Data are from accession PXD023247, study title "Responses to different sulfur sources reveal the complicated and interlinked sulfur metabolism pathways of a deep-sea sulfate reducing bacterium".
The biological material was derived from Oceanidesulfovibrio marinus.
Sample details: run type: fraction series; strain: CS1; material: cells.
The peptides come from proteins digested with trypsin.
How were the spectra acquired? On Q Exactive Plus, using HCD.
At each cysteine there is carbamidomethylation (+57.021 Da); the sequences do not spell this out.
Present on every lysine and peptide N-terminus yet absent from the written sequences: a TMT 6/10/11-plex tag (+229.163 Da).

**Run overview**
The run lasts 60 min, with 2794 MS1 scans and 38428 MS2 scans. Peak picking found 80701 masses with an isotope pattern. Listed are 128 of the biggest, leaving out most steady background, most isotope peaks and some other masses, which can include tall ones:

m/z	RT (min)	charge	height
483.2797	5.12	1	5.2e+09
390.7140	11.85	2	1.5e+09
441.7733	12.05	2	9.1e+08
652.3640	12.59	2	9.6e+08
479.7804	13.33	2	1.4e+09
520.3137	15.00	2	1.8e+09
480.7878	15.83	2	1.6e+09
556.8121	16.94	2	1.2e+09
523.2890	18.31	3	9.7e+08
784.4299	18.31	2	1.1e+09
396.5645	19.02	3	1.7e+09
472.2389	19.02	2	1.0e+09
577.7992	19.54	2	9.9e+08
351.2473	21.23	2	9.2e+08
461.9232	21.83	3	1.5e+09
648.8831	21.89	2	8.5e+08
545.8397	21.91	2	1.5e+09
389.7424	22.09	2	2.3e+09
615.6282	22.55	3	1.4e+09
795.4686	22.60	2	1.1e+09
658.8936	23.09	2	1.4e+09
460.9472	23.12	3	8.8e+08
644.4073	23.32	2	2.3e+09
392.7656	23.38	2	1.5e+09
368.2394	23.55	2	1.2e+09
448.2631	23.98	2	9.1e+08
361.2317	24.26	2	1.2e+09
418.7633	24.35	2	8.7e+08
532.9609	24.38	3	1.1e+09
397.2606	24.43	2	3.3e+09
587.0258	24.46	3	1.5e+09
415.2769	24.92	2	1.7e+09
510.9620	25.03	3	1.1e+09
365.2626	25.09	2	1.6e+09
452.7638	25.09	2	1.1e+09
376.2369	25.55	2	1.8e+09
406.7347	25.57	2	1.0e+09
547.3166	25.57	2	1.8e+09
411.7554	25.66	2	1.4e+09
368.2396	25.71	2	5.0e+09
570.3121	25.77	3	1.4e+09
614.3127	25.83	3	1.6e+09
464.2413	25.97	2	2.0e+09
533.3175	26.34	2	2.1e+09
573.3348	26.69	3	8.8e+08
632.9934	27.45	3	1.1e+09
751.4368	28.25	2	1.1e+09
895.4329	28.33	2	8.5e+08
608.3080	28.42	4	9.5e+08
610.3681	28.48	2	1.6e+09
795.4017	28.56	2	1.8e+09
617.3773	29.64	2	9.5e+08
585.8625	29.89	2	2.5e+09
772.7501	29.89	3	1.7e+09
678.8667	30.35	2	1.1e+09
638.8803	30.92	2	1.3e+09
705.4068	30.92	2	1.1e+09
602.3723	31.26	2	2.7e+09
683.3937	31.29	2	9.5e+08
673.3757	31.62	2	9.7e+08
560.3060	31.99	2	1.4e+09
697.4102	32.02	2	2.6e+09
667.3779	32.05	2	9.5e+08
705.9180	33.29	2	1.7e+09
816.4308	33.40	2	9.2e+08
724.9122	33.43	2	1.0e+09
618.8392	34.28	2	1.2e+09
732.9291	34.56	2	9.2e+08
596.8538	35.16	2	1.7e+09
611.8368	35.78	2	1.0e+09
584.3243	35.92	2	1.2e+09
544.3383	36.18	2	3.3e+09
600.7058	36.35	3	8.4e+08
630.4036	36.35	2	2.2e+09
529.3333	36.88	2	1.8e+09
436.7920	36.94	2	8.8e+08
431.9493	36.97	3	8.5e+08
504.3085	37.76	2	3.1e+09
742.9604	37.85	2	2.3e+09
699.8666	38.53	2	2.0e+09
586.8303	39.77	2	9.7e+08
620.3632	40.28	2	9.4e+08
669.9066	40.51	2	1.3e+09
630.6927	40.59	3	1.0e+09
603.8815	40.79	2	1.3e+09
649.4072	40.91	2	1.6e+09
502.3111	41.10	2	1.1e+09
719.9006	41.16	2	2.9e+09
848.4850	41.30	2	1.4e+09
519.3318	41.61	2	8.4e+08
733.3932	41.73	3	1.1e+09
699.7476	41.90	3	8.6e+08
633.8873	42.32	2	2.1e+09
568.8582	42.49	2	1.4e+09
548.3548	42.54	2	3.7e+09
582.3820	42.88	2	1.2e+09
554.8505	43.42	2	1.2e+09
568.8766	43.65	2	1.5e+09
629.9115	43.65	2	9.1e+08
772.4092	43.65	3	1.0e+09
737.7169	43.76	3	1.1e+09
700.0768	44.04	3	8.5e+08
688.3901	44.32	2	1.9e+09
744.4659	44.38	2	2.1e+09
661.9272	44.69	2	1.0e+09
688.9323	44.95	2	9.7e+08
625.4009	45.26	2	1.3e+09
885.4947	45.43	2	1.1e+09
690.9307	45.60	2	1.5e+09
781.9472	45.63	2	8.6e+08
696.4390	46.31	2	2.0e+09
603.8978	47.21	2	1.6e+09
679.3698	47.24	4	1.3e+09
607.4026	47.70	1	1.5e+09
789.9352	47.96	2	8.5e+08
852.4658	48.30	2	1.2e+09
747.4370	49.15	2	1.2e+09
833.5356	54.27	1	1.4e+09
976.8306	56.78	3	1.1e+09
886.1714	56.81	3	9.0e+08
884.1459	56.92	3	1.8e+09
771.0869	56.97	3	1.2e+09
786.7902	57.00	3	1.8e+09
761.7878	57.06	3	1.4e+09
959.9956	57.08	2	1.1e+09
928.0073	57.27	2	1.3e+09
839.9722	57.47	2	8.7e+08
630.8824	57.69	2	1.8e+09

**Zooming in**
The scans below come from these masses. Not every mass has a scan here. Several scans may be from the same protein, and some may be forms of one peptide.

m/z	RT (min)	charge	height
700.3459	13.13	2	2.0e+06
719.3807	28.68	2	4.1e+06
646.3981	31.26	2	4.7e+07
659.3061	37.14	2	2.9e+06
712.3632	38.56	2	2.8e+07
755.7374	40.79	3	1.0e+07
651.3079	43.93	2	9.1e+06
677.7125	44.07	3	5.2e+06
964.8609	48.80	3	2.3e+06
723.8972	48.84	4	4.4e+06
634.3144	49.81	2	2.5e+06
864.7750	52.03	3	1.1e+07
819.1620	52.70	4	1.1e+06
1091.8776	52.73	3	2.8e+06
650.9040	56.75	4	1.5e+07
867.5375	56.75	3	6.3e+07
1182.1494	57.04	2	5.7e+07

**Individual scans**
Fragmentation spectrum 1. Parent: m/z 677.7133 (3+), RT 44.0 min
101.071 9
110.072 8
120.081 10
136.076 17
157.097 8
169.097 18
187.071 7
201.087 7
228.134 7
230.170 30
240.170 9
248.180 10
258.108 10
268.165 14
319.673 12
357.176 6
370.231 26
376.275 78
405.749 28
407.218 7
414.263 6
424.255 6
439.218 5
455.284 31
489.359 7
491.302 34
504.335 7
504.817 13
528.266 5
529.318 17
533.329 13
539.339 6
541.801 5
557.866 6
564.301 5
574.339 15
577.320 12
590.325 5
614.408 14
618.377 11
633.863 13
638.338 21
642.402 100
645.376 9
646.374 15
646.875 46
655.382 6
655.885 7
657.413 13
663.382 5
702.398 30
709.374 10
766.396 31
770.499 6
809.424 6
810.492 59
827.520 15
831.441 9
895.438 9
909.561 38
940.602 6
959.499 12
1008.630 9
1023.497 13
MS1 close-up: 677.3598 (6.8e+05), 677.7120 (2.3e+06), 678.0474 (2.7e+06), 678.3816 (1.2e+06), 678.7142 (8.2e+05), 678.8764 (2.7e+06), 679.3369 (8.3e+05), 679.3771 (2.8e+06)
Sequence: ELGIPAVVGAEGAM[Oxidation]DK
Certainty: 99%
Source protein: Phosphoenolpyruvate synthase (ppsA, A0ABX6NM34)
Matched peaks:
101.071 9 "?"
110.072 8 "?"
120.081 10 "?"
136.076 17 "?"
157.097 8 "VG internal"
169.097 18 "PA internal"
187.071 7 "EG internal"
201.087 7 "AE internal"
228.134 7 "VGA internal"
230.170 30 "cleaved tag"
240.170 9 "?"
248.180 10 "?"
258.108 10 "GAE internal"
268.165 14 "GIP internal"
319.673 12 "y3^2+"
357.176 6 "VGAE internal"
370.231 26 "?"
376.275 78 "y1"
405.749 28 "?"
407.218 7 "?"
414.263 6 "?"
424.255 6 "PAVVG internal"
439.218 5 "y6-18^2+"
455.284 31 "?"
489.359 7 "?"
491.302 34 "y2"
504.335 7 "?"
504.817 13 "?"
528.266 5 "?"
529.318 17 "b3"
533.329 13 "?"
539.339 6 "?"
541.801 5 "?"
557.866 6 "?"
564.301 5 "?"
574.339 15 "y3-64"
577.320 12 "?"
590.325 5 "?"
614.408 14 "a4"
618.377 11 "?"
633.863 13 "?"
638.338 21 "y3"
642.402 100 "b4"
645.376 9 "y4-64"
646.374 15 "?"
646.875 46 "?"
655.382 6 "?"
655.885 7 "?"
657.413 13 "?"
663.382 5 "?"
702.398 30 "y5-64"
709.374 10 "y4"
766.396 31 "y5"
770.499 6 "?"
809.424 6 "?"
810.492 59 "b6"
827.520 15 "?"
831.441 9 "y6-64"
895.438 9 "y6"
909.561 38 "b7"
940.602 6 "?"
959.499 12 "y8-64"
1008.630 9 "b8"
1023.497 13 "y8"

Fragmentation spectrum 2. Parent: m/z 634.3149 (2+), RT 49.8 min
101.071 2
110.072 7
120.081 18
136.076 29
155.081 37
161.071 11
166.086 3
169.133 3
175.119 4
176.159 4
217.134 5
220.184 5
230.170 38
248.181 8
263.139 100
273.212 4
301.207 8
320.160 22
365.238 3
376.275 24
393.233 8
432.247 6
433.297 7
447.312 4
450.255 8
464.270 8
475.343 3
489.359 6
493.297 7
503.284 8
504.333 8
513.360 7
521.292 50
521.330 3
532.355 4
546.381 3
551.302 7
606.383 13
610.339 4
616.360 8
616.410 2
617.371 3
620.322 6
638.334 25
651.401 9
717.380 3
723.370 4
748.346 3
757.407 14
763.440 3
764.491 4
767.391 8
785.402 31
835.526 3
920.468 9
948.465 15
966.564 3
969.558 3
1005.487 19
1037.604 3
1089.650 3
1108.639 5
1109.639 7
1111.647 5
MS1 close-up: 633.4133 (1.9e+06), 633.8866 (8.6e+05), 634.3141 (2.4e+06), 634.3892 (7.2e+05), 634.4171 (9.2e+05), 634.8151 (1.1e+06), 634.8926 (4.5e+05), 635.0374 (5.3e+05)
Sequence: YASSFYGPF
Certainty: 99%
Source protein: Delta-aminolevulinic acid dehydratase (hemB, A0A6P1ZKU2)
Matched peaks:
101.071 2 "?"
110.072 7 "?"
120.081 18 "immonium F"
136.076 29 "immonium Y"
155.081 37 "GP internal"
161.071 11 "?"
166.086 3 "y1"
169.133 3 "?"
175.119 4 "?"
176.159 4 "?"
217.134 5 "?"
220.184 5 "?"
230.170 38 "cleaved tag"
248.181 8 "?"
263.139 100 "y2"
273.212 4 "?"
301.207 8 "?"
320.160 22 "y3"
365.238 3 "a1"
376.275 24 "?"
393.233 8 "b1"
432.247 6 "?"
433.297 7 "?"
447.312 4 "?"
450.255 8 "?"
464.270 8 "b2"
475.343 3 "?"
489.359 6 "?"
493.297 7 "?"
503.284 8 "?"
504.333 8 "?"
513.360 7 "?"
521.292 50 "?"
521.330 3 "?"
532.355 4 "?"
546.381 3 "?"
551.302 7 "b3"
606.383 13 "?"
610.339 4 "a4"
616.360 8 "?"
616.410 2 "?"
617.371 3 "?"
620.322 6 "b4-18"
638.334 25 "b4"
651.401 9 "?"
717.380 3 "?"
723.370 4 "?"
748.346 3 "?"
757.407 14 "a5"
763.440 3 "?"
764.491 4 "?"
767.391 8 "b5-18"
785.402 31 "b5"
835.526 3 "?"
920.468 9 "a6"
948.465 15 "b6"
966.564 3 "?"
969.558 3 "?"
1005.487 19 "b7"
1037.604 3 "?"
1089.650 3 "?"
1108.639 5 "?"
1109.639 7 "?"
1111.647 5 "?"

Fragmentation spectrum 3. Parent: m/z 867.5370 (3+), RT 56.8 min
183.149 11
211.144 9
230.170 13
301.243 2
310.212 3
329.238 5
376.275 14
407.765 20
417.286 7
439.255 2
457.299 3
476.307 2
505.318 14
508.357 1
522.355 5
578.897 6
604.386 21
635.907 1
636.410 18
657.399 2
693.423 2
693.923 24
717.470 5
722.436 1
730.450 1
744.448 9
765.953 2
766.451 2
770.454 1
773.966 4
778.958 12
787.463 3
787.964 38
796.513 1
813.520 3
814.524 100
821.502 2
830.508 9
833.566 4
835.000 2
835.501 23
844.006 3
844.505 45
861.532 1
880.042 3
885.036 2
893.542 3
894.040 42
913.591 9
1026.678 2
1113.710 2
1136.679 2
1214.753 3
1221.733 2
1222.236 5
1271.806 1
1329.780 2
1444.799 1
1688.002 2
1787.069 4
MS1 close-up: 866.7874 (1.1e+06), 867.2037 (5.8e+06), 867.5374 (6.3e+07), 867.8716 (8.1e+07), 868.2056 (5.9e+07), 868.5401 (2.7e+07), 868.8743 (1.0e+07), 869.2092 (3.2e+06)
Sequence: VFKPLLDDTSLVPIVEK
Certainty: 99%
Source protein: Phosphoenolpyruvate synthase (ppsA, A0ABX6NM34)
Matched peaks:
183.149 11 "PL-28 internal"
211.144 9 "PL internal"
230.170 13 "cleaved tag"
301.243 2 "a1"
310.212 3 "LVP internal"
329.238 5 "b1"
376.275 14 "y1"
407.765 20 "y5^2+"
417.286 7 "b3^2+"
439.255 2 "PLLD internal"
457.299 3 "y6^2+"
476.307 2 "b2"
505.318 14 "y2"
508.357 1 "?"
522.355 5 "b5^2+"
578.897 6 "b6^2+"
604.386 21 "y3"
635.907 1 "?"
636.410 18 "b7^2+"
657.399 2 "?"
693.423 2 "?"
693.923 24 "b8^2+"
717.470 5 "y4"
722.436 1 "?"
730.450 1 "?"
744.448 9 "b9^2+"
765.953 2 "?"
766.451 2 "?"
770.454 1 "?"
773.966 4 "?"
778.958 12 "b10-18^2+"
787.463 3 "?"
787.964 38 "b10^2+"
796.513 1 "y5-18"
813.520 3 "?"
814.524 100 "y5"
821.502 2 "?"
830.508 9 "?"
833.566 4 "b3"
835.000 2 "?"
835.501 23 "b11-18^2+"
844.006 3 "?"
844.505 45 "b11^2+"
861.532 1 "precursor-18^3+"
880.042 3 "?"
885.036 2 "b12-18^2+"
893.542 3 "?"
894.040 42 "b12^2+"
913.591 9 "y6"
1026.678 2 "y7"
1113.710 2 "y8"
1136.679 2 "y16^2+"
1214.753 3 "y9"
1221.733 2 "?"
1222.236 5 "?"
1271.806 1 "b7"
1329.780 2 "y10"
1444.799 1 "y11"
1688.002 2 "b11"
1787.069 4 "b12"

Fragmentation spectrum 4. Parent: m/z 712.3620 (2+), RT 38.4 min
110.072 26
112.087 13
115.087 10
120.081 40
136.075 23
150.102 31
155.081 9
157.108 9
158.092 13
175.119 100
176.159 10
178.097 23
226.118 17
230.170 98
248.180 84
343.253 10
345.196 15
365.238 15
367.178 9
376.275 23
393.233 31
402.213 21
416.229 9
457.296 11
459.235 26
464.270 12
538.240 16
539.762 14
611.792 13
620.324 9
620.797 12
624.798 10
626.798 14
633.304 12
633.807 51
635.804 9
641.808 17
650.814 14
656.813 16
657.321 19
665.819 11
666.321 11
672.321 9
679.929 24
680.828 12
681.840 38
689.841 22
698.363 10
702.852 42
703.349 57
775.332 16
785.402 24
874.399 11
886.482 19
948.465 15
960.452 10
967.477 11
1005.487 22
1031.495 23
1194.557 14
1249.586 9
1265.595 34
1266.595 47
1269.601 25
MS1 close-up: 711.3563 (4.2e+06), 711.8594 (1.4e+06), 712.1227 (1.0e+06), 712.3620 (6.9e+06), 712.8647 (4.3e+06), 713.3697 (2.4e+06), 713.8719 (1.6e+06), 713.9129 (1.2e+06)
Relative to scan 2, this peptide measures about 156.09 Da heavier. The peaks in common include scan 2's b1, b2, b5, b6 and b7.
Sequence: YASSFYGPFR
Certainty: 99%
Source protein: Delta-aminolevulinic acid dehydratase (hemB, A0A6P1ZKU2)
Matched peaks:
110.072 26 "?"
112.087 13 "immonium R-17"
115.087 10 "?"
120.081 40 "immonium F"
136.075 23 "immonium Y"
150.102 31 "?"
155.081 9 "?"
157.108 9 "y1-18"
158.092 13 "y1-17"
175.119 100 "y1"
176.159 10 "?"
178.097 23 "?"
226.118 17 "?"
230.170 98 "cleaved tag"
248.180 84 "?"
343.253 10 "?"
345.196 15 "?"
365.238 15 "a1"
367.178 9 "?"
376.275 23 "?"
393.233 31 "b1"
402.213 21 "y3-17"
416.229 9 "?"
457.296 11 "?"
459.235 26 "y4-17"
464.270 12 "b2"
538.240 16 "?"
539.762 14 "?"
611.792 13 "?"
620.324 9 "b4-18"
620.797 12 "?"
624.798 10 "?"
626.798 14 "?"
633.304 12 "?"
633.807 51 "?"
635.804 9 "?"
641.808 17 "?"
650.814 14 "?"
656.813 16 "?"
657.321 19 "?"
665.819 11 "?"
666.321 11 "?"
672.321 9 "?"
679.929 24 "?"
680.828 12 "?"
681.840 38 "?"
689.841 22 "?"
698.363 10 "?"
702.852 42 "?"
703.349 57 "?"
775.332 16 "?"
785.402 24 "b5"
874.399 11 "?"
886.482 19 "?"
948.465 15 "b6"
960.452 10 "y8"
967.477 11 "?"
1005.487 22 "b7"
1031.495 23 "y9"
1194.557 14 "?"
1249.586 9 "?"
1265.595 34 "?"
1266.595 47 "?"
1269.601 25 "?"

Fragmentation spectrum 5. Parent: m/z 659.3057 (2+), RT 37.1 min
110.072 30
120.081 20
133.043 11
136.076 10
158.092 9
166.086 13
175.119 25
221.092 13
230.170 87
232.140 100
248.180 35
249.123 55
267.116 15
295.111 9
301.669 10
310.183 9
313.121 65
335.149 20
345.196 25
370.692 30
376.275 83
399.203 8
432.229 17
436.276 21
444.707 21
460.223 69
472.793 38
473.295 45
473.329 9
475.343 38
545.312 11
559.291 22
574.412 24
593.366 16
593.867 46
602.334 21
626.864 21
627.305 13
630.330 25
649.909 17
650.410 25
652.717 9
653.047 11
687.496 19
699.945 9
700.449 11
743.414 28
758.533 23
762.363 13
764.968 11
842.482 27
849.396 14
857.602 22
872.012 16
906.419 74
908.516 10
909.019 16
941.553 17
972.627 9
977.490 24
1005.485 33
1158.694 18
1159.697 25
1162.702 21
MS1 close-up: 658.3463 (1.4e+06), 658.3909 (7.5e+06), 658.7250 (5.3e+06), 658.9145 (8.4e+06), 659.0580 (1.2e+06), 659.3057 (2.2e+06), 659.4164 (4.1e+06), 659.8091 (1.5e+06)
Sequence: SDLGCSGVM[Oxidation]F
Certainty: 98%
Source protein: Phosphoenolpyruvate synthase (ppsA, A0ABX6NM34)
Matched peaks:
110.072 30 "?"
120.081 20 "immonium F"
133.043 11 "immonium C(cam)"
136.076 10 "?"
158.092 9 "?"
166.086 13 "y1"
175.119 25 "?"
221.092 13 "?"
230.170 87 "cleaved tag"
232.140 100 "?"
248.180 35 "?"
249.123 55 "y2-64"
267.116 15 "?"
295.111 9 "y2-18"
301.669 10 "?"
310.183 9 "?"
313.121 65 "y2"
335.149 20 "?"
345.196 25 "?"
370.692 30 "?"
376.275 83 "?"
399.203 8 "?"
432.229 17 "b2"
436.276 21 "?"
444.707 21 "?"
460.223 69 "?"
472.793 38 "?"
473.295 45 "?"
473.329 9 "?"
475.343 38 "?"
545.312 11 "b3"
559.291 22 "?"
574.412 24 "?"
593.366 16 "?"
593.867 46 "?"
602.334 21 "b4"
626.864 21 "?"
627.305 13 "precursor-64^2+"
630.330 25 "?"
649.909 17 "?"
650.410 25 "?"
652.717 9 "?"
653.047 11 "?"
687.496 19 "?"
699.945 9 "?"
700.449 11 "?"
743.414 28 "?"
758.533 23 "?"
762.363 13 "b5"
764.968 11 "?"
842.482 27 "?"
849.396 14 "b6"
857.602 22 "?"
872.012 16 "?"
906.419 74 "b7"
908.516 10 "?"
909.019 16 "?"
941.553 17 "?"
972.627 9 "?"
977.490 24 "a8"
1005.485 33 "b8"
1158.694 18 "?"
1159.697 25 "?"
1162.702 21 "?"

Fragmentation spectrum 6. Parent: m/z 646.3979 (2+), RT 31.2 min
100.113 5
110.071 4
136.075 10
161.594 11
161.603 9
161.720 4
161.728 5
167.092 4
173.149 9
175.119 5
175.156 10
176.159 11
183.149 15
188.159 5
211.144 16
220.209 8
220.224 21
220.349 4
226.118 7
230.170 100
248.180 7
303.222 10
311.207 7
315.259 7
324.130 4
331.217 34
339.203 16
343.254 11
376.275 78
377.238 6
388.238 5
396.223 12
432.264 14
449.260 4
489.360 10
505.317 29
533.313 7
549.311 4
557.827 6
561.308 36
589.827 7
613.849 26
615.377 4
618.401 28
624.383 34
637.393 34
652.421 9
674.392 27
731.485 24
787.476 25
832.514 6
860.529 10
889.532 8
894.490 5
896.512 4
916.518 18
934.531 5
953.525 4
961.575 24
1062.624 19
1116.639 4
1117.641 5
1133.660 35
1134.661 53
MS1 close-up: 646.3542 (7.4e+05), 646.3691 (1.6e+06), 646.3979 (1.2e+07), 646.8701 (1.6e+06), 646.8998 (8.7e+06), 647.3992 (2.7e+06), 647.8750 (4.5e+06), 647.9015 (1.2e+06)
Sequence: TTELLEK
Certainty: 99%
Source protein: Delta-aminolevulinic acid dehydratase (hemB, A0A6P1ZKU2)
Matched peaks:
100.113 5 "?"
110.071 4 "?"
136.075 10 "?"
161.594 11 "?"
161.603 9 "?"
161.720 4 "?"
161.728 5 "?"
167.092 4 "?"
173.149 9 "?"
175.119 5 "?"
175.156 10 "?"
176.159 11 "?"
183.149 15 "?"
188.159 5 "?"
211.144 16 "?"
220.209 8 "?"
220.224 21 "?"
220.349 4 "?"
226.118 7 "?"
230.170 100 "cleaved tag"
248.180 7 "?"
303.222 10 "a1"
311.207 7 "?"
315.259 7 "?"
324.130 4 "?"
331.217 34 "b1"
339.203 16 "?"
343.254 11 "?"
376.275 78 "y1"
377.238 6 "?"
388.238 5 "?"
396.223 12 "?"
432.264 14 "b2"
449.260 4 "?"
489.360 10 "?"
505.317 29 "y2"
533.313 7 "a3"
549.311 4 "?"
557.827 6 "?"
561.308 36 "b3"
589.827 7 "?"
613.849 26 "?"
615.377 4 "?"
618.401 28 "y3"
624.383 34 "?"
637.393 34 "precursor-18^2+"
652.421 9 "?"
674.392 27 "b4"
731.485 24 "y4"
787.476 25 "b5"
832.514 6 "?"
860.529 10 "y5"
889.532 8 "?"
894.490 5 "?"
896.512 4 "?"
916.518 18 "b6"
934.531 5 "?"
953.525 4 "?"
961.575 24 "y6"
1062.624 19 "?"
1116.639 4 "?"
1117.641 5 "?"
1133.660 35 "?"
1134.661 53 "?"

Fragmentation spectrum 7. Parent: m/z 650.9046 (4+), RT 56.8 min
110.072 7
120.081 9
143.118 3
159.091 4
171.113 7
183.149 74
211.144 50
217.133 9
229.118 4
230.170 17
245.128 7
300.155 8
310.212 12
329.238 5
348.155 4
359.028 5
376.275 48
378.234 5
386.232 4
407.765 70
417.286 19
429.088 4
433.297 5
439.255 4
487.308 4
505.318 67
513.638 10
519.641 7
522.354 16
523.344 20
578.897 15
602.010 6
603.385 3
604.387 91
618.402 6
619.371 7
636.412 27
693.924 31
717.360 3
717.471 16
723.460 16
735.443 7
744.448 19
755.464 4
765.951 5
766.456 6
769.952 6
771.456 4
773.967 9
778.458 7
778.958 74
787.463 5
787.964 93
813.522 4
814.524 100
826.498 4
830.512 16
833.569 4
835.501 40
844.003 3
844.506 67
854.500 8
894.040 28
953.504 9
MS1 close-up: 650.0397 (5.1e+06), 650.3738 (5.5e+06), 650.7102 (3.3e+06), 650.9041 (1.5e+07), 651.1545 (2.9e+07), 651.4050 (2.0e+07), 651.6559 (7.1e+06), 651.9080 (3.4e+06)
The same neutral mass as scan 3, at another charge and at about the same time. The peaks in common include that scan's b11^2+, b12^2+, y1, y2, y3, y4, y5 and y5^2+.
Sequence: VFKPLLDDTSLVPIVEK
Certainty: 99%
Source protein: Phosphoenolpyruvate synthase (ppsA, A0ABX6NM34)
Matched peaks:
110.072 7 "?"
120.081 9 "immonium F"
143.118 3 "?"
159.091 4 "?"
171.113 7 "?"
183.149 74 "PL-28 internal"
211.144 50 "PL internal"
217.133 9 "?"
229.118 4 "LD internal"
230.170 17 "cleaved tag"
245.128 7 "?"
300.155 8 "?"
310.212 12 "LVP internal"
329.238 5 "b1"
348.155 4 "?"
359.028 5 "?"
376.275 48 "y1"
378.234 5 "?"
386.232 4 "?"
407.765 70 "y5^2+"
417.286 19 "b3^2+"
429.088 4 "?"
433.297 5 "?"
439.255 4 "PLLD internal"
487.308 4 "y2-18"
505.318 67 "y2"
513.638 10 "?"
519.641 7 "?"
522.354 16 "b5^2+"
523.344 20 "?"
578.897 15 "b6^2+"
602.010 6 "?"
603.385 3 "?"
604.387 91 "y3"
618.402 6 "?"
619.371 7 "?"
636.412 27 "b7^2+"
693.924 31 "b8^2+"
717.360 3 "?"
717.471 16 "y4"
723.460 16 "?"
735.443 7 "b9-18^2+"
744.448 19 "b9^2+"
755.464 4 "?"
765.951 5 "?"
766.456 6 "?"
769.952 6 "?"
771.456 4 "?"
773.967 9 "?"
778.458 7 "?"
778.958 74 "b10-18^2+"
787.463 5 "?"
787.964 93 "b10^2+"
813.522 4 "?"
814.524 100 "y5"
826.498 4 "?"
830.512 16 "?"
833.569 4 "b3"
835.501 40 "b11-18^2+"
844.003 3 "?"
844.506 67 "b11^2+"
854.500 8 "?"
894.040 28 "b12^2+"
953.504 9 "?"

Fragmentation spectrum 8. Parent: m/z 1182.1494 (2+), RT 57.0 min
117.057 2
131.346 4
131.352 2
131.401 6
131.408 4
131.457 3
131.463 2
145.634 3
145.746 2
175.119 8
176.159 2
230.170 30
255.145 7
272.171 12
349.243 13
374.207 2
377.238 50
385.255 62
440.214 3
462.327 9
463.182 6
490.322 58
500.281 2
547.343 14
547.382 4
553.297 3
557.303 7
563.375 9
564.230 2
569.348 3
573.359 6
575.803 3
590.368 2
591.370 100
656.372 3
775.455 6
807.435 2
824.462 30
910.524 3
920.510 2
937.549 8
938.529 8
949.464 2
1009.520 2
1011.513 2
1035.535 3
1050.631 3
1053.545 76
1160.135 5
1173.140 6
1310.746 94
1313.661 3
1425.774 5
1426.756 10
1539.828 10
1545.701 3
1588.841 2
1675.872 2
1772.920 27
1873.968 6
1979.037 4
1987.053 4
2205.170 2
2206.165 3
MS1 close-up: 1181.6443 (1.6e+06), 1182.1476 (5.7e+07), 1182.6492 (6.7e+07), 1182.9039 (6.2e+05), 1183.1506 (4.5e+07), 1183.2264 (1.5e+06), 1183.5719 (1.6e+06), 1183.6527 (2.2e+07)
Sequence: FLTPSYDPYLLPAVGDLPR
Certainty: 99%
Source protein: Uncharacterized protein (E8L03_05565, A0ABX6NFP7)
Matched peaks:
117.057 2 "?"
131.346 4 "?"
131.352 2 "?"
131.401 6 "?"
131.408 4 "?"
131.457 3 "?"
131.463 2 "?"
145.634 3 "?"
145.746 2 "?"
175.119 8 "y1"
176.159 2 "?"
230.170 30 "cleaved tag"
255.145 7 "y2-17"
272.171 12 "y2"
349.243 13 "a1"
374.207 2 "PYL internal"
377.238 50 "b1"
385.255 62 "y3"
440.214 3 "PAVGD internal"
462.327 9 "a2"
463.182 6 "PSYD internal"
490.322 58 "b2"
500.281 2 "y4"
547.343 14 "?"
547.382 4 "?"
553.297 3 "PAVGDL internal"
557.303 7 "y5"
563.375 9 "a3"
564.230 2 "?"
569.348 3 "?"
573.359 6 "b3-18"
575.803 3 "?"
590.368 2 "?"
591.370 100 "b3"
656.372 3 "y6"
775.455 6 "b5"
807.435 2 "y8-17"
824.462 30 "y8"
910.524 3 "?"
920.510 2 "b6-18"
937.549 8 "y9"
938.529 8 "?"
949.464 2 "?"
1009.520 2 "?"
1011.513 2 "?"
1035.535 3 "b7-18"
1050.631 3 "y10"
1053.545 76 "b7"
1160.135 5 "?"
1173.140 6 "precursor-18^2+"
1310.746 94 "y12"
1313.661 3 "b9"
1425.774 5 "y13"
1426.756 10 "b10"
1539.828 10 "b11"
1545.701 3 "?"
1588.841 2 "y14"
1675.872 2 "y15"
1772.920 27 "y16"
1873.968 6 "y17"
1979.037 4 "b16"
1987.053 4 "y18"
2205.170 2 "?"
2206.165 3 "?"

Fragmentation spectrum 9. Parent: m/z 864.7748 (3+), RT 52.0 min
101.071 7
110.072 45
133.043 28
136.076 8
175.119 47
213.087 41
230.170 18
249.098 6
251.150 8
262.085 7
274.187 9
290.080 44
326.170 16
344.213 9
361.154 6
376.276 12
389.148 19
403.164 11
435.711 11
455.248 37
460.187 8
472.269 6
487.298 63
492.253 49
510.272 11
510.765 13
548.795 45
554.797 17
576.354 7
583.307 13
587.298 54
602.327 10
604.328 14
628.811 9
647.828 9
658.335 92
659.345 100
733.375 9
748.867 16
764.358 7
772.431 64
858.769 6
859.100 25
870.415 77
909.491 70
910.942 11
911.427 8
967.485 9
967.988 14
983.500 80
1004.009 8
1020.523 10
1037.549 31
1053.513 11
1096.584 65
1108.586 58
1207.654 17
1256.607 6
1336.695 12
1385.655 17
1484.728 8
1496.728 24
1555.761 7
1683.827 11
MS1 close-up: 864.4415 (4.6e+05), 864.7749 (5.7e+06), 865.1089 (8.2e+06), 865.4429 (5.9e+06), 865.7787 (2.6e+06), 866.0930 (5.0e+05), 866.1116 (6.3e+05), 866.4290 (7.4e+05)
Sequence: NQDAPDLICEVAQHLGDNVVR
Certainty: 99%
Source protein: ATP synthase subunit beta (atpD, A0A6P1ZNR4)
Matched peaks:
101.071 7 "immonium Q"
110.072 45 "immonium H"
133.043 28 "immonium C(cam)"
136.076 8 "?"
175.119 47 "y1"
213.087 41 "PD internal"
230.170 18 "cleaved tag"
249.098 6 "?"
251.150 8 "HL internal"
262.085 7 "CE-28 internal"
274.187 9 "y2"
290.080 44 "CE internal"
326.170 16 "PDL internal"
344.213 9 "b1"
361.154 6 "?"
376.276 12 "?"
389.148 19 "CEV internal"
403.164 11 "ICE internal"
435.711 11 "?"
455.248 37 "y8^2+"
460.187 8 "CEVA internal"
472.269 6 "b2"
487.298 63 "y4"
492.253 49 "?"
510.272 11 "y9-18^2+"
510.765 13 "y9-17^2+"
548.795 45 "?"
554.797 17 "y10^2+"
576.354 7 "?"
583.307 13 "?"
587.298 54 "b3"
602.327 10 "y5"
604.328 14 "y11^2+"
628.811 9 "?"
647.828 9 "?"
658.335 92 "b4"
659.345 100 "y6"
733.375 9 "?"
748.867 16 "y13^2+"
764.358 7 "?"
772.431 64 "y7"
858.769 6 "precursor-18^3+"
859.100 25 "precursor-17^3+"
870.415 77 "b6"
909.491 70 "y8"
910.942 11 "b14^2+"
911.427 8 "?"
967.485 9 "b15^2+"
967.988 14 "y17^2+"
983.500 80 "b7"
1004.009 8 "?"
1020.523 10 "y9-17"
1037.549 31 "y9"
1053.513 11 "b17^2+"
1096.584 65 "b8"
1108.586 58 "y10"
1207.654 17 "y11"
1256.607 6 "b9"
1336.695 12 "y12"
1385.655 17 "b10"
1484.728 8 "b11"
1496.728 24 "y13"
1555.761 7 "b12"
1683.827 11 "b13"

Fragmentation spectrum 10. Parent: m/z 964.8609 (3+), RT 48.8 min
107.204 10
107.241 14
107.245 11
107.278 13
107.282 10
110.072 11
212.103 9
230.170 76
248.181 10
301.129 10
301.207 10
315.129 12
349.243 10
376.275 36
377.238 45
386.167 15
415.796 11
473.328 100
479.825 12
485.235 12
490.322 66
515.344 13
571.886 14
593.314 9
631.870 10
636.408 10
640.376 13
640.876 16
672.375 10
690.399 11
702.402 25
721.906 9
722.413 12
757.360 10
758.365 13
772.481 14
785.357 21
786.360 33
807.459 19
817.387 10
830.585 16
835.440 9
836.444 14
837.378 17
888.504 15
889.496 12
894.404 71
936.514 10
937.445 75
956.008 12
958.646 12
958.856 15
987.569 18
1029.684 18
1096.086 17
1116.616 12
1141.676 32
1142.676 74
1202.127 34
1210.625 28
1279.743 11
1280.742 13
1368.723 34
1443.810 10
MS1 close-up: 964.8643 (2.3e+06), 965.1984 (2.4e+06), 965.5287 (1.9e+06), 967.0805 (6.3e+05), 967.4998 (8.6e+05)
Sequence: FLPDSVVECSEEELAQKPK
Certainty: 99%
Source protein: SLC13/DASS family transporter (DQK91_21615, A0A6P1ZBU3)
Matched peaks:
107.204 10 "?"
107.241 14 "?"
107.245 11 "?"
107.278 13 "?"
107.282 10 "?"
110.072 11 "?"
212.103 9 "?"
230.170 76 "cleaved tag"
248.181 10 "?"
301.129 10 "?"
301.207 10 "?"
315.129 12 "?"
349.243 10 "a1"
376.275 36 "y1"
377.238 45 "b1"
386.167 15 "?"
415.796 11 "y3^2+"
473.328 100 "y2"
479.825 12 "y4^2+"
485.235 12 "?"
490.322 66 "b2"
515.344 13 "y5^2+"
571.886 14 "y6^2+"
593.314 9 "?"
631.870 10 "?"
636.408 10 "y7^2+"
640.376 13 "?"
640.876 16 "?"
672.375 10 "?"
690.399 11 "?"
702.402 25 "b4"
721.906 9 "?"
722.413 12 "?"
757.360 10 "?"
758.365 13 "?"
772.481 14 "?"
785.357 21 "?"
786.360 33 "?"
807.459 19 "?"
817.387 10 "?"
830.585 16 "y3"
835.440 9 "?"
836.444 14 "?"
837.378 17 "?"
888.504 15 "b6"
889.496 12 "?"
894.404 71 "?"
936.514 10 "?"
937.445 75 "?"
956.008 12 "?"
958.646 12 "y4"
958.856 15 "precursor-18^3+"
987.569 18 "b7"
1029.684 18 "y5"
1096.086 17 "y15^2+"
1116.616 12 "b8"
1141.676 32 "?"
1142.676 74 "?"
1202.127 34 "y17^2+"
1210.625 28 "b17^2+"
1279.743 11 "?"
1280.742 13 "?"
1368.723 34 "?"
1443.810 10 "?"

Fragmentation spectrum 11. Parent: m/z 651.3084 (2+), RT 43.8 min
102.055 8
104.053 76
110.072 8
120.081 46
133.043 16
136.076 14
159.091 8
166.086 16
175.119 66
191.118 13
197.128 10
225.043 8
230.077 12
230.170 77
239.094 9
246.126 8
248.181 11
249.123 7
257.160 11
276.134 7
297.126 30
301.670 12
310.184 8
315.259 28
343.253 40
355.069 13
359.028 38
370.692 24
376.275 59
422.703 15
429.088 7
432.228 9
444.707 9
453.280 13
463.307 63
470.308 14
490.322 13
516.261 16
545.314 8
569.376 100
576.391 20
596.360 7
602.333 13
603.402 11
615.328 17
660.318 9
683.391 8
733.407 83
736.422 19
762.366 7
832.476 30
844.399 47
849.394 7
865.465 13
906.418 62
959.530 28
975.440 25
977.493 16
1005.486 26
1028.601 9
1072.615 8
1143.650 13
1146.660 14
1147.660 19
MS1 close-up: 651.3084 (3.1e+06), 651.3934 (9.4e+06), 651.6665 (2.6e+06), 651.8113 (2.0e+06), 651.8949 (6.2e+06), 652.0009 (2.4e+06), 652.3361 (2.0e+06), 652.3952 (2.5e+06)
Against scan 5, this peptide measures about 15.99 Da lighter. Recurring here: that scan's b2, b3, b4, b5, b6, b7, b8 and y1. Moved by the same mass: that scan's y2 to 297.126.
Sequence: SDLGCSGVMF
Certainty: 99%
Source protein: Phosphoenolpyruvate synthase (ppsA, A0ABX6NM34)
Matched peaks:
102.055 8 "?"
104.053 76 "immonium M"
110.072 8 "?"
120.081 46 "immonium F"
133.043 16 "immonium C(cam)"
136.076 14 "?"
159.091 8 "?"
166.086 16 "y1"
175.119 66 "?"
191.118 13 "?"
197.128 10 "?"
225.043 8 "?"
230.077 12 "?"
230.170 77 "cleaved tag"
239.094 9 "?"
246.126 8 "?"
248.181 11 "?"
249.123 7 "?"
257.160 11 "?"
276.134 7 "?"
297.126 30 "y2"
301.670 12 "?"
310.184 8 "?"
315.259 28 "?"
343.253 40 "?"
355.069 13 "?"
359.028 38 "?"
370.692 24 "?"
376.275 59 "?"
422.703 15 "?"
429.088 7 "?"
432.228 9 "b2"
444.707 9 "?"
453.280 13 "?"
463.307 63 "?"
470.308 14 "?"
490.322 13 "?"
516.261 16 "?"
545.314 8 "b3"
569.376 100 "?"
576.391 20 "?"
596.360 7 "?"
602.333 13 "b4"
603.402 11 "?"
615.328 17 "?"
660.318 9 "?"
683.391 8 "?"
733.407 83 "?"
736.422 19 "?"
762.366 7 "b5"
832.476 30 "?"
844.399 47 "?"
849.394 7 "b6"
865.465 13 "?"
906.418 62 "b7"
959.530 28 "?"
975.440 25 "?"
977.493 16 "a8"
1005.486 26 "b8"
1028.601 9 "?"
1072.615 8 "?"
1143.650 13 "?"
1146.660 14 "?"
1147.660 19 "?"

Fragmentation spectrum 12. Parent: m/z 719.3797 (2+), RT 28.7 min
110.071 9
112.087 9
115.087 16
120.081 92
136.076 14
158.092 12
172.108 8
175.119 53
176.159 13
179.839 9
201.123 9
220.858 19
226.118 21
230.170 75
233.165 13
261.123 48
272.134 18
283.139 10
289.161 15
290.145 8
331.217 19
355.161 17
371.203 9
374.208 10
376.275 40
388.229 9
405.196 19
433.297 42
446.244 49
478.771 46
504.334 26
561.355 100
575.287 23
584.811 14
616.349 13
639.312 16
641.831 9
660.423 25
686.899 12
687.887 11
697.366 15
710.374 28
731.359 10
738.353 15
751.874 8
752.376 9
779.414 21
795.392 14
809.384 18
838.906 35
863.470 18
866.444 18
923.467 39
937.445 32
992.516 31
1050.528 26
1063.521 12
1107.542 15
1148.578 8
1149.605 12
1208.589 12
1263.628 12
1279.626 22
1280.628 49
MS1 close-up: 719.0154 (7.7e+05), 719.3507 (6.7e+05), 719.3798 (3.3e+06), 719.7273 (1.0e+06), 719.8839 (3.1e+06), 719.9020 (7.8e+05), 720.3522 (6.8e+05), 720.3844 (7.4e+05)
Sequence: TN[Deamidated]EYAQLVGGR
Certainty: 99%
Source protein: Phosphoenolpyruvate synthase (ppsA, A0ABX6NM34)
Matched peaks:
110.071 9 "?"
112.087 9 "immonium R-17"
115.087 16 "?"
120.081 92 "?"
136.076 14 "immonium Y"
158.092 12 "y1-17"
172.108 8 "?"
175.119 53 "y1"
176.159 13 "?"
179.839 9 "?"
201.123 9 "?"
220.858 19 "?"
226.118 21 "?"
230.170 75 "cleaved tag"
233.165 13 "?"
261.123 48 "?"
272.134 18 "y3-17"
283.139 10 "?"
289.161 15 "y3"
290.145 8 "?"
331.217 19 "b1"
355.161 17 "?"
371.203 9 "y4-17"
374.208 10 "?"
376.275 40 "?"
388.229 9 "y4"
405.196 19 "?"
433.297 42 "?"
446.244 49 "b2"
478.771 46 "?"
504.334 26 "?"
561.355 100 "?"
575.287 23 "b3"
584.811 14 "?"
616.349 13 "?"
639.312 16 "?"
641.831 9 "?"
660.423 25 "?"
686.899 12 "?"
687.887 11 "?"
697.366 15 "?"
710.374 28 "precursor-18^2+"
731.359 10 "?"
738.353 15 "b4"
751.874 8 "?"
752.376 9 "?"
779.414 21 "?"
795.392 14 "?"
809.384 18 "b5"
838.906 35 "?"
863.470 18 "y8"
866.444 18 "?"
923.467 39 "?"
937.445 32 "b6"
992.516 31 "y9"
1050.528 26 "b7"
1063.521 12 "?"
1107.542 15 "y10"
1148.578 8 "?"
1149.605 12 "b8"
1208.589 12 "?"
1263.628 12 "b10"
1279.626 22 "?"
1280.628 49 "?"

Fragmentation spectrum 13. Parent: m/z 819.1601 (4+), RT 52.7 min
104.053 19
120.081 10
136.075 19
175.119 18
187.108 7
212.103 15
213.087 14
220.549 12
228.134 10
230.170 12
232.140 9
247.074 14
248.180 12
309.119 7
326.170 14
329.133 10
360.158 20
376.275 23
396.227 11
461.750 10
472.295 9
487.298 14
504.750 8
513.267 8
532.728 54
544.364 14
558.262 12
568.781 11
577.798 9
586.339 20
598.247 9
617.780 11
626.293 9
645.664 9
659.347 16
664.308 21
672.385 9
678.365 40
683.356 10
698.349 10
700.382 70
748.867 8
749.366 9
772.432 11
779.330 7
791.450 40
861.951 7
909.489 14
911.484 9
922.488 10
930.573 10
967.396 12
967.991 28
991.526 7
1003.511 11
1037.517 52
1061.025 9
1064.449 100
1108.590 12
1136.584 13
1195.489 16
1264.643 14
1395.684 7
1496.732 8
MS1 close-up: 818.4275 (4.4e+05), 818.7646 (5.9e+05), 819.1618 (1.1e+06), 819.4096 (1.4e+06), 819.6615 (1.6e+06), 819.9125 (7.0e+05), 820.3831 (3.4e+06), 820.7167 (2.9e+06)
Compared with scan 9, this peptide measures about 681.31 Da heavier. Recurring here: that scan's y4, y6, y7, y8, y10, y13, y13^2+ and y17^2+.
Sequence: EINNPNNQDAPDLICEVAQHLGDNVVR
Certainty: 99%
Source protein: ATP synthase subunit beta (atpD, A0A6P1ZNR4)
Matched peaks:
104.053 19 "?"
120.081 10 "?"
136.075 19 "?"
175.119 18 "y1"
187.108 7 "?"
212.103 15 "?"
213.087 14 "?"
220.549 12 "?"
228.134 10 "?"
230.170 12 "cleaved tag"
232.140 9 "?"
247.074 14 "?"
248.180 12 "?"
309.119 7 "?"
326.170 14 "PDL internal"
329.133 10 "?"
360.158 20 "?"
376.275 23 "?"
396.227 11 "?"
461.750 10 "?"
472.295 9 "b2"
487.298 14 "y4"
504.750 8 "?"
513.267 8 "?"
532.728 54 "?"
544.364 14 "?"
558.262 12 "?"
568.781 11 "?"
577.798 9 "?"
586.339 20 "b3"
598.247 9 "?"
617.780 11 "?"
626.293 9 "?"
645.664 9 "y17^3+"
659.347 16 "y6"
664.308 21 "?"
672.385 9 "a4"
678.365 40 "?"
683.356 10 "b4-17"
698.349 10 "?"
700.382 70 "b4"
748.867 8 "y13^2+"
749.366 9 "y13^2+ 13C"
772.432 11 "y7"
779.330 7 "?"
791.450 40 "?"
861.951 7 "y15^2+"
909.489 14 "y8"
911.484 9 "b6"
922.488 10 "?"
930.573 10 "?"
967.396 12 "?"
967.991 28 "y17^2+"
991.526 7 "?"
1003.511 11 "y18^2+"
1037.517 52 "?"
1061.025 9 "y19^2+"
1064.449 100 "?"
1108.590 12 "y10"
1136.584 13 "?"
1195.489 16 "?"
1264.643 14 "?"
1395.684 7 "?"
1496.732 8 "y13"

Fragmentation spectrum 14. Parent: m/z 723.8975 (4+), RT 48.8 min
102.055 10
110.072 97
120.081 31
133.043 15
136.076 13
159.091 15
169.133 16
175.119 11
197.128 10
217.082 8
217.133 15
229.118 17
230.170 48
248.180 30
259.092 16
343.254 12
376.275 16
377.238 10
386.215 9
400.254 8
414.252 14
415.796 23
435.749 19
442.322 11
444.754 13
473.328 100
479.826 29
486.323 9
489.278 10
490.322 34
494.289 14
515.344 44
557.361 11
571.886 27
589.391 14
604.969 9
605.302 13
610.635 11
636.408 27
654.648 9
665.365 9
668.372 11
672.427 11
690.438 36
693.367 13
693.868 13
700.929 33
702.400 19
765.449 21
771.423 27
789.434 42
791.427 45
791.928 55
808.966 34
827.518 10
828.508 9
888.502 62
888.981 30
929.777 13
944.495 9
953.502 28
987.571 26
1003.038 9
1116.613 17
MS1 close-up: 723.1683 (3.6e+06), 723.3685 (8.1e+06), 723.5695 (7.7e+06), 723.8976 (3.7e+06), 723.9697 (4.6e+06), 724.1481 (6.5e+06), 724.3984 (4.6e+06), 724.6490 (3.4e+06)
The same neutral mass as scan 10, in a different charge state and at about the same time. Recurring here: that scan's b8, y1, y2, y3^2+, y4^2+, y5^2+, y6^2+ and y7^2+.
Sequence: FLPDSVVECSEEELAQKPK
Certainty: 99%
Source protein: SLC13/DASS family transporter (DQK91_21615, A0A6P1ZBU3)
Matched peaks:
102.055 10 "immonium E"
110.072 97 "?"
120.081 31 "immonium F"
133.043 15 "immonium C(cam)"
136.076 13 "?"
159.091 15 "?"
169.133 16 "?"
175.119 11 "?"
197.128 10 "?"
217.082 8 "SE internal"
217.133 15 "?"
229.118 17 "VE internal"
230.170 48 "cleaved tag"
248.180 30 "?"
259.092 16 "EE internal"
343.254 12 "?"
376.275 16 "y1"
377.238 10 "b1"
386.215 9 "?"
400.254 8 "?"
414.252 14 "?"
415.796 23 "y3^2+"
435.749 19 "?"
442.322 11 "?"
444.754 13 "?"
473.328 100 "y2"
479.826 29 "y4^2+"
486.323 9 "QK internal"
489.278 10 "?"
490.322 34 "b2"
494.289 14 "?"
515.344 44 "y5^2+"
557.361 11 "AQK internal"
571.886 27 "y6^2+"
589.391 14 "?"
604.969 9 "?"
605.302 13 "?"
610.635 11 "?"
636.408 27 "y7^2+"
654.648 9 "?"
665.365 9 "?"
668.372 11 "?"
672.427 11 "?"
690.438 36 "?"
693.367 13 "?"
693.868 13 "?"
700.929 33 "y8^2+"
702.400 19 "b4"
765.449 21 "y9^2+"
771.423 27 "b5-18"
789.434 42 "b5"
791.427 45 "?"
791.928 55 "?"
808.966 34 "y10^2+"
827.518 10 "?"
828.508 9 "?"
888.502 62 "b6"
888.981 30 "y11^2+"
929.777 13 "?"
944.495 9 "y12-18^2+"
953.502 28 "y12^2+"
987.571 26 "b7"
1003.038 9 "y13^2+"
1116.613 17 "b8"

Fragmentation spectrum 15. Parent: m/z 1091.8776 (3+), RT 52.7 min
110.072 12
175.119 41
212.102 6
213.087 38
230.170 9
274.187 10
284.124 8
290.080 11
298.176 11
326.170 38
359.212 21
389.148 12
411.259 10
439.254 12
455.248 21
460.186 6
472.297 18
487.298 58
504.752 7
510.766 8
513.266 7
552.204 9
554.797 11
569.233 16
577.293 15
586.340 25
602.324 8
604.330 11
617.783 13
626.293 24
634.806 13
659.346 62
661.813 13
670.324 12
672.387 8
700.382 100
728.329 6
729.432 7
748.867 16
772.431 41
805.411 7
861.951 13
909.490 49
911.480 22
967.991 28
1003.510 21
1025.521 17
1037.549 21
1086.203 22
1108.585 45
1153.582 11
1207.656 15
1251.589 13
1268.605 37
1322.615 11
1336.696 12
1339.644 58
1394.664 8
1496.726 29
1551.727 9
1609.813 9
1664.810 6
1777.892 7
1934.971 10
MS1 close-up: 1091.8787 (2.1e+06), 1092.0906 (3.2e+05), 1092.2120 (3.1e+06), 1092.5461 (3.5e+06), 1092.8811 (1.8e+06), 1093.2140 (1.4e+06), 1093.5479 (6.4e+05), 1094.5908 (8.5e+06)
Same neutral mass as scan 13, in a different charge state and at about the same time. Recurring here: scan 13's y7, y8, y10, y13, y13^2+, y15^2+, y17^2+ and y18^2+.
Sequence: EINNPNNQDAPDLICEVAQHLGDNVVR
Certainty: 99%
Source protein: ATP synthase subunit beta (atpD, A0A6P1ZNR4)
Matched peaks:
110.072 12 "immonium H"
175.119 41 "y1"
212.102 6 "NP internal"
213.087 38 "PD internal"
230.170 9 "cleaved tag"
274.187 10 "y2"
284.124 8 "DAP internal"
290.080 11 "CE internal"
298.176 11 "?"
326.170 38 "PDL internal"
359.212 21 "b1"
389.148 12 "CEV internal"
411.259 10 "?"
439.254 12 "PDLI internal"
455.248 21 "y8^2+"
460.186 6 "CEVA internal"
472.297 18 "b2"
487.298 58 "y4"
504.752 7 "?"
510.766 8 "y9-17^2+"
513.266 7 "?"
552.204 9 "?"
554.797 11 "y10^2+"
569.233 16 "PNNQD internal"
577.293 15 "?"
586.340 25 "b3"
602.324 8 "y5"
604.330 11 "y11^2+"
617.783 13 "?"
626.293 24 "?"
634.806 13 "?"
659.346 62 "y6"
661.813 13 "?"
670.324 12 "?"
672.387 8 "a4"
700.382 100 "b4"
728.329 6 "PDLICE internal"
729.432 7 "?"
748.867 16 "y13^2+"
772.431 41 "y7"
805.411 7 "y14^2+"
861.951 13 "y15^2+"
909.490 49 "y8"
911.480 22 "b6"
967.991 28 "y17^2+"
1003.510 21 "y18^2+"
1025.521 17 "b7"
1037.549 21 "y9"
1086.203 22 "precursor-17^3+"
1108.585 45 "y10"
1153.582 11 "b8"
1207.656 15 "y11"
1251.589 13 "b20^2+"
1268.605 37 "b9"
1322.615 11 "b10-17"
1336.696 12 "y12"
1339.644 58 "b10"
1394.664 8 "?"
1496.726 29 "y13"
1551.727 9 "b12"
1609.813 9 "y14"
1664.810 6 "b13"
1777.892 7 "b14"
1934.971 10 "y17"

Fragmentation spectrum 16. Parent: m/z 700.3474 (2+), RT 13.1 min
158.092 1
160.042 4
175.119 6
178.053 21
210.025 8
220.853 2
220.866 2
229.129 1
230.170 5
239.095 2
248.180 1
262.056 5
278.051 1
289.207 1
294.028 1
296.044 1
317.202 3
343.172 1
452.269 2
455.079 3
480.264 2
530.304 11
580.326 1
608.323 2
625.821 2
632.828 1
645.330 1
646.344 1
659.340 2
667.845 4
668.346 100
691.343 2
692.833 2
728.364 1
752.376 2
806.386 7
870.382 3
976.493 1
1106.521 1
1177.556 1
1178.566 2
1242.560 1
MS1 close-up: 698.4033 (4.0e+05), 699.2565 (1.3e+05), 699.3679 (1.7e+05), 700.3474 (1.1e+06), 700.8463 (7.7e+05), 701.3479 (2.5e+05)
Sequence: SYQM[Oxidation]DVANAR
Certainty: 99%
Source protein: Delta-aminolevulinic acid dehydratase (hemB, A0A6P1ZKU2)
Matched peaks:
158.092 1 "y1-17"
160.042 4 "?"
175.119 6 "y1"
178.053 21 "?"
210.025 8 "?"
220.853 2 "?"
220.866 2 "?"
229.129 1 "y2-17"
230.170 5 "cleaved tag"
239.095 2 "?"
248.180 1 "?"
262.056 5 "?"
278.051 1 "?"
289.207 1 "a1"
294.028 1 "?"
296.044 1 "?"
317.202 3 "b1"
343.172 1 "y3-17"
452.269 2 "a2"
455.079 3 "?"
480.264 2 "b2"
530.304 11 "y5"
580.326 1 "a3"
608.323 2 "b3"
625.821 2 "?"
632.828 1 "?"
645.330 1 "y6"
646.344 1 "?"
659.340 2 "?"
667.845 4 "?"
668.346 100 "precursor-64^2+"
691.343 2 "precursor-18^2+"
692.833 2 "?"
728.364 1 "y7-64"
752.376 2 "?"
806.386 7 "b5-64"
870.382 3 "b5"
976.493 1 "b7-64"
1106.521 1 "?"
1177.556 1 "?"
1178.566 2 "?"
1242.560 1 "?"

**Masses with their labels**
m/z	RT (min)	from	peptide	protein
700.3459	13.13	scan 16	SYQM[Oxidation]DVANAR	hemB
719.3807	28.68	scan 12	TN[Deamidated]EYAQLVGGR	ppsA
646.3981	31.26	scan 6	TTELLEK	hemB
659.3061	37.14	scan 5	SDLGCSGVM[Oxidation]F	ppsA
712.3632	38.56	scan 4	YASSFYGPFR	hemB
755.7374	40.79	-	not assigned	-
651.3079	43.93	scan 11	SDLGCSGVMF	ppsA
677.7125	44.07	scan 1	ELGIPAVVGAEGAM[Oxidation]DK	ppsA
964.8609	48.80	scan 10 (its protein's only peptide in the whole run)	FLPDSVVECSEEELAQKPK	SLC13/DASS family transporter (A0A6P1ZBU3) (rests on one peptide)
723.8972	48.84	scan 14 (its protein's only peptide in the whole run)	FLPDSVVECSEEELAQKPK	SLC13/DASS family transporter (A0A6P1ZBU3) (rests on one peptide)
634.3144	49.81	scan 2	YASSFYGPF	hemB
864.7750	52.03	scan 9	NQDAPDLICEVAQHLGDNVVR	atpD
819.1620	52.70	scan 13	EINNPNNQDAPDLICEVAQHLGDNVVR	atpD
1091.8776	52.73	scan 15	EINNPNNQDAPDLICEVAQHLGDNVVR	atpD
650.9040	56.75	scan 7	VFKPLLDDTSLVPIVEK	ppsA
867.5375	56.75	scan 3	VFKPLLDDTSLVPIVEK	ppsA
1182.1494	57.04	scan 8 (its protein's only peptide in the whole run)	FLTPSYDPYLLPAVGDLPR	Uncharacterized protein (A0ABX6NFP7) (rests on one peptide)

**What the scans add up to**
- Scans 1, 3, 5, 7, 11 and 12: 4 peptides of Phosphoenolpyruvate synthase (ppsA, A0ABX6NM34). These scans cover residues 196-205, 241-257, 427-442 and 584-594 of its 797 residues.
- Scans 2, 4, 6 and 16: 4 peptides of Delta-aminolevulinic acid dehydratase (hemB, A0A6P1ZKU2). These scans cover residues 198-207, 221-230 and 317-323 of its 329 residues.
- Scans 9, 13 and 15: 2 peptides of ATP synthase subunit beta (atpD, A0A6P1ZNR4). These scans cover residues 33-59 of its 471 residues.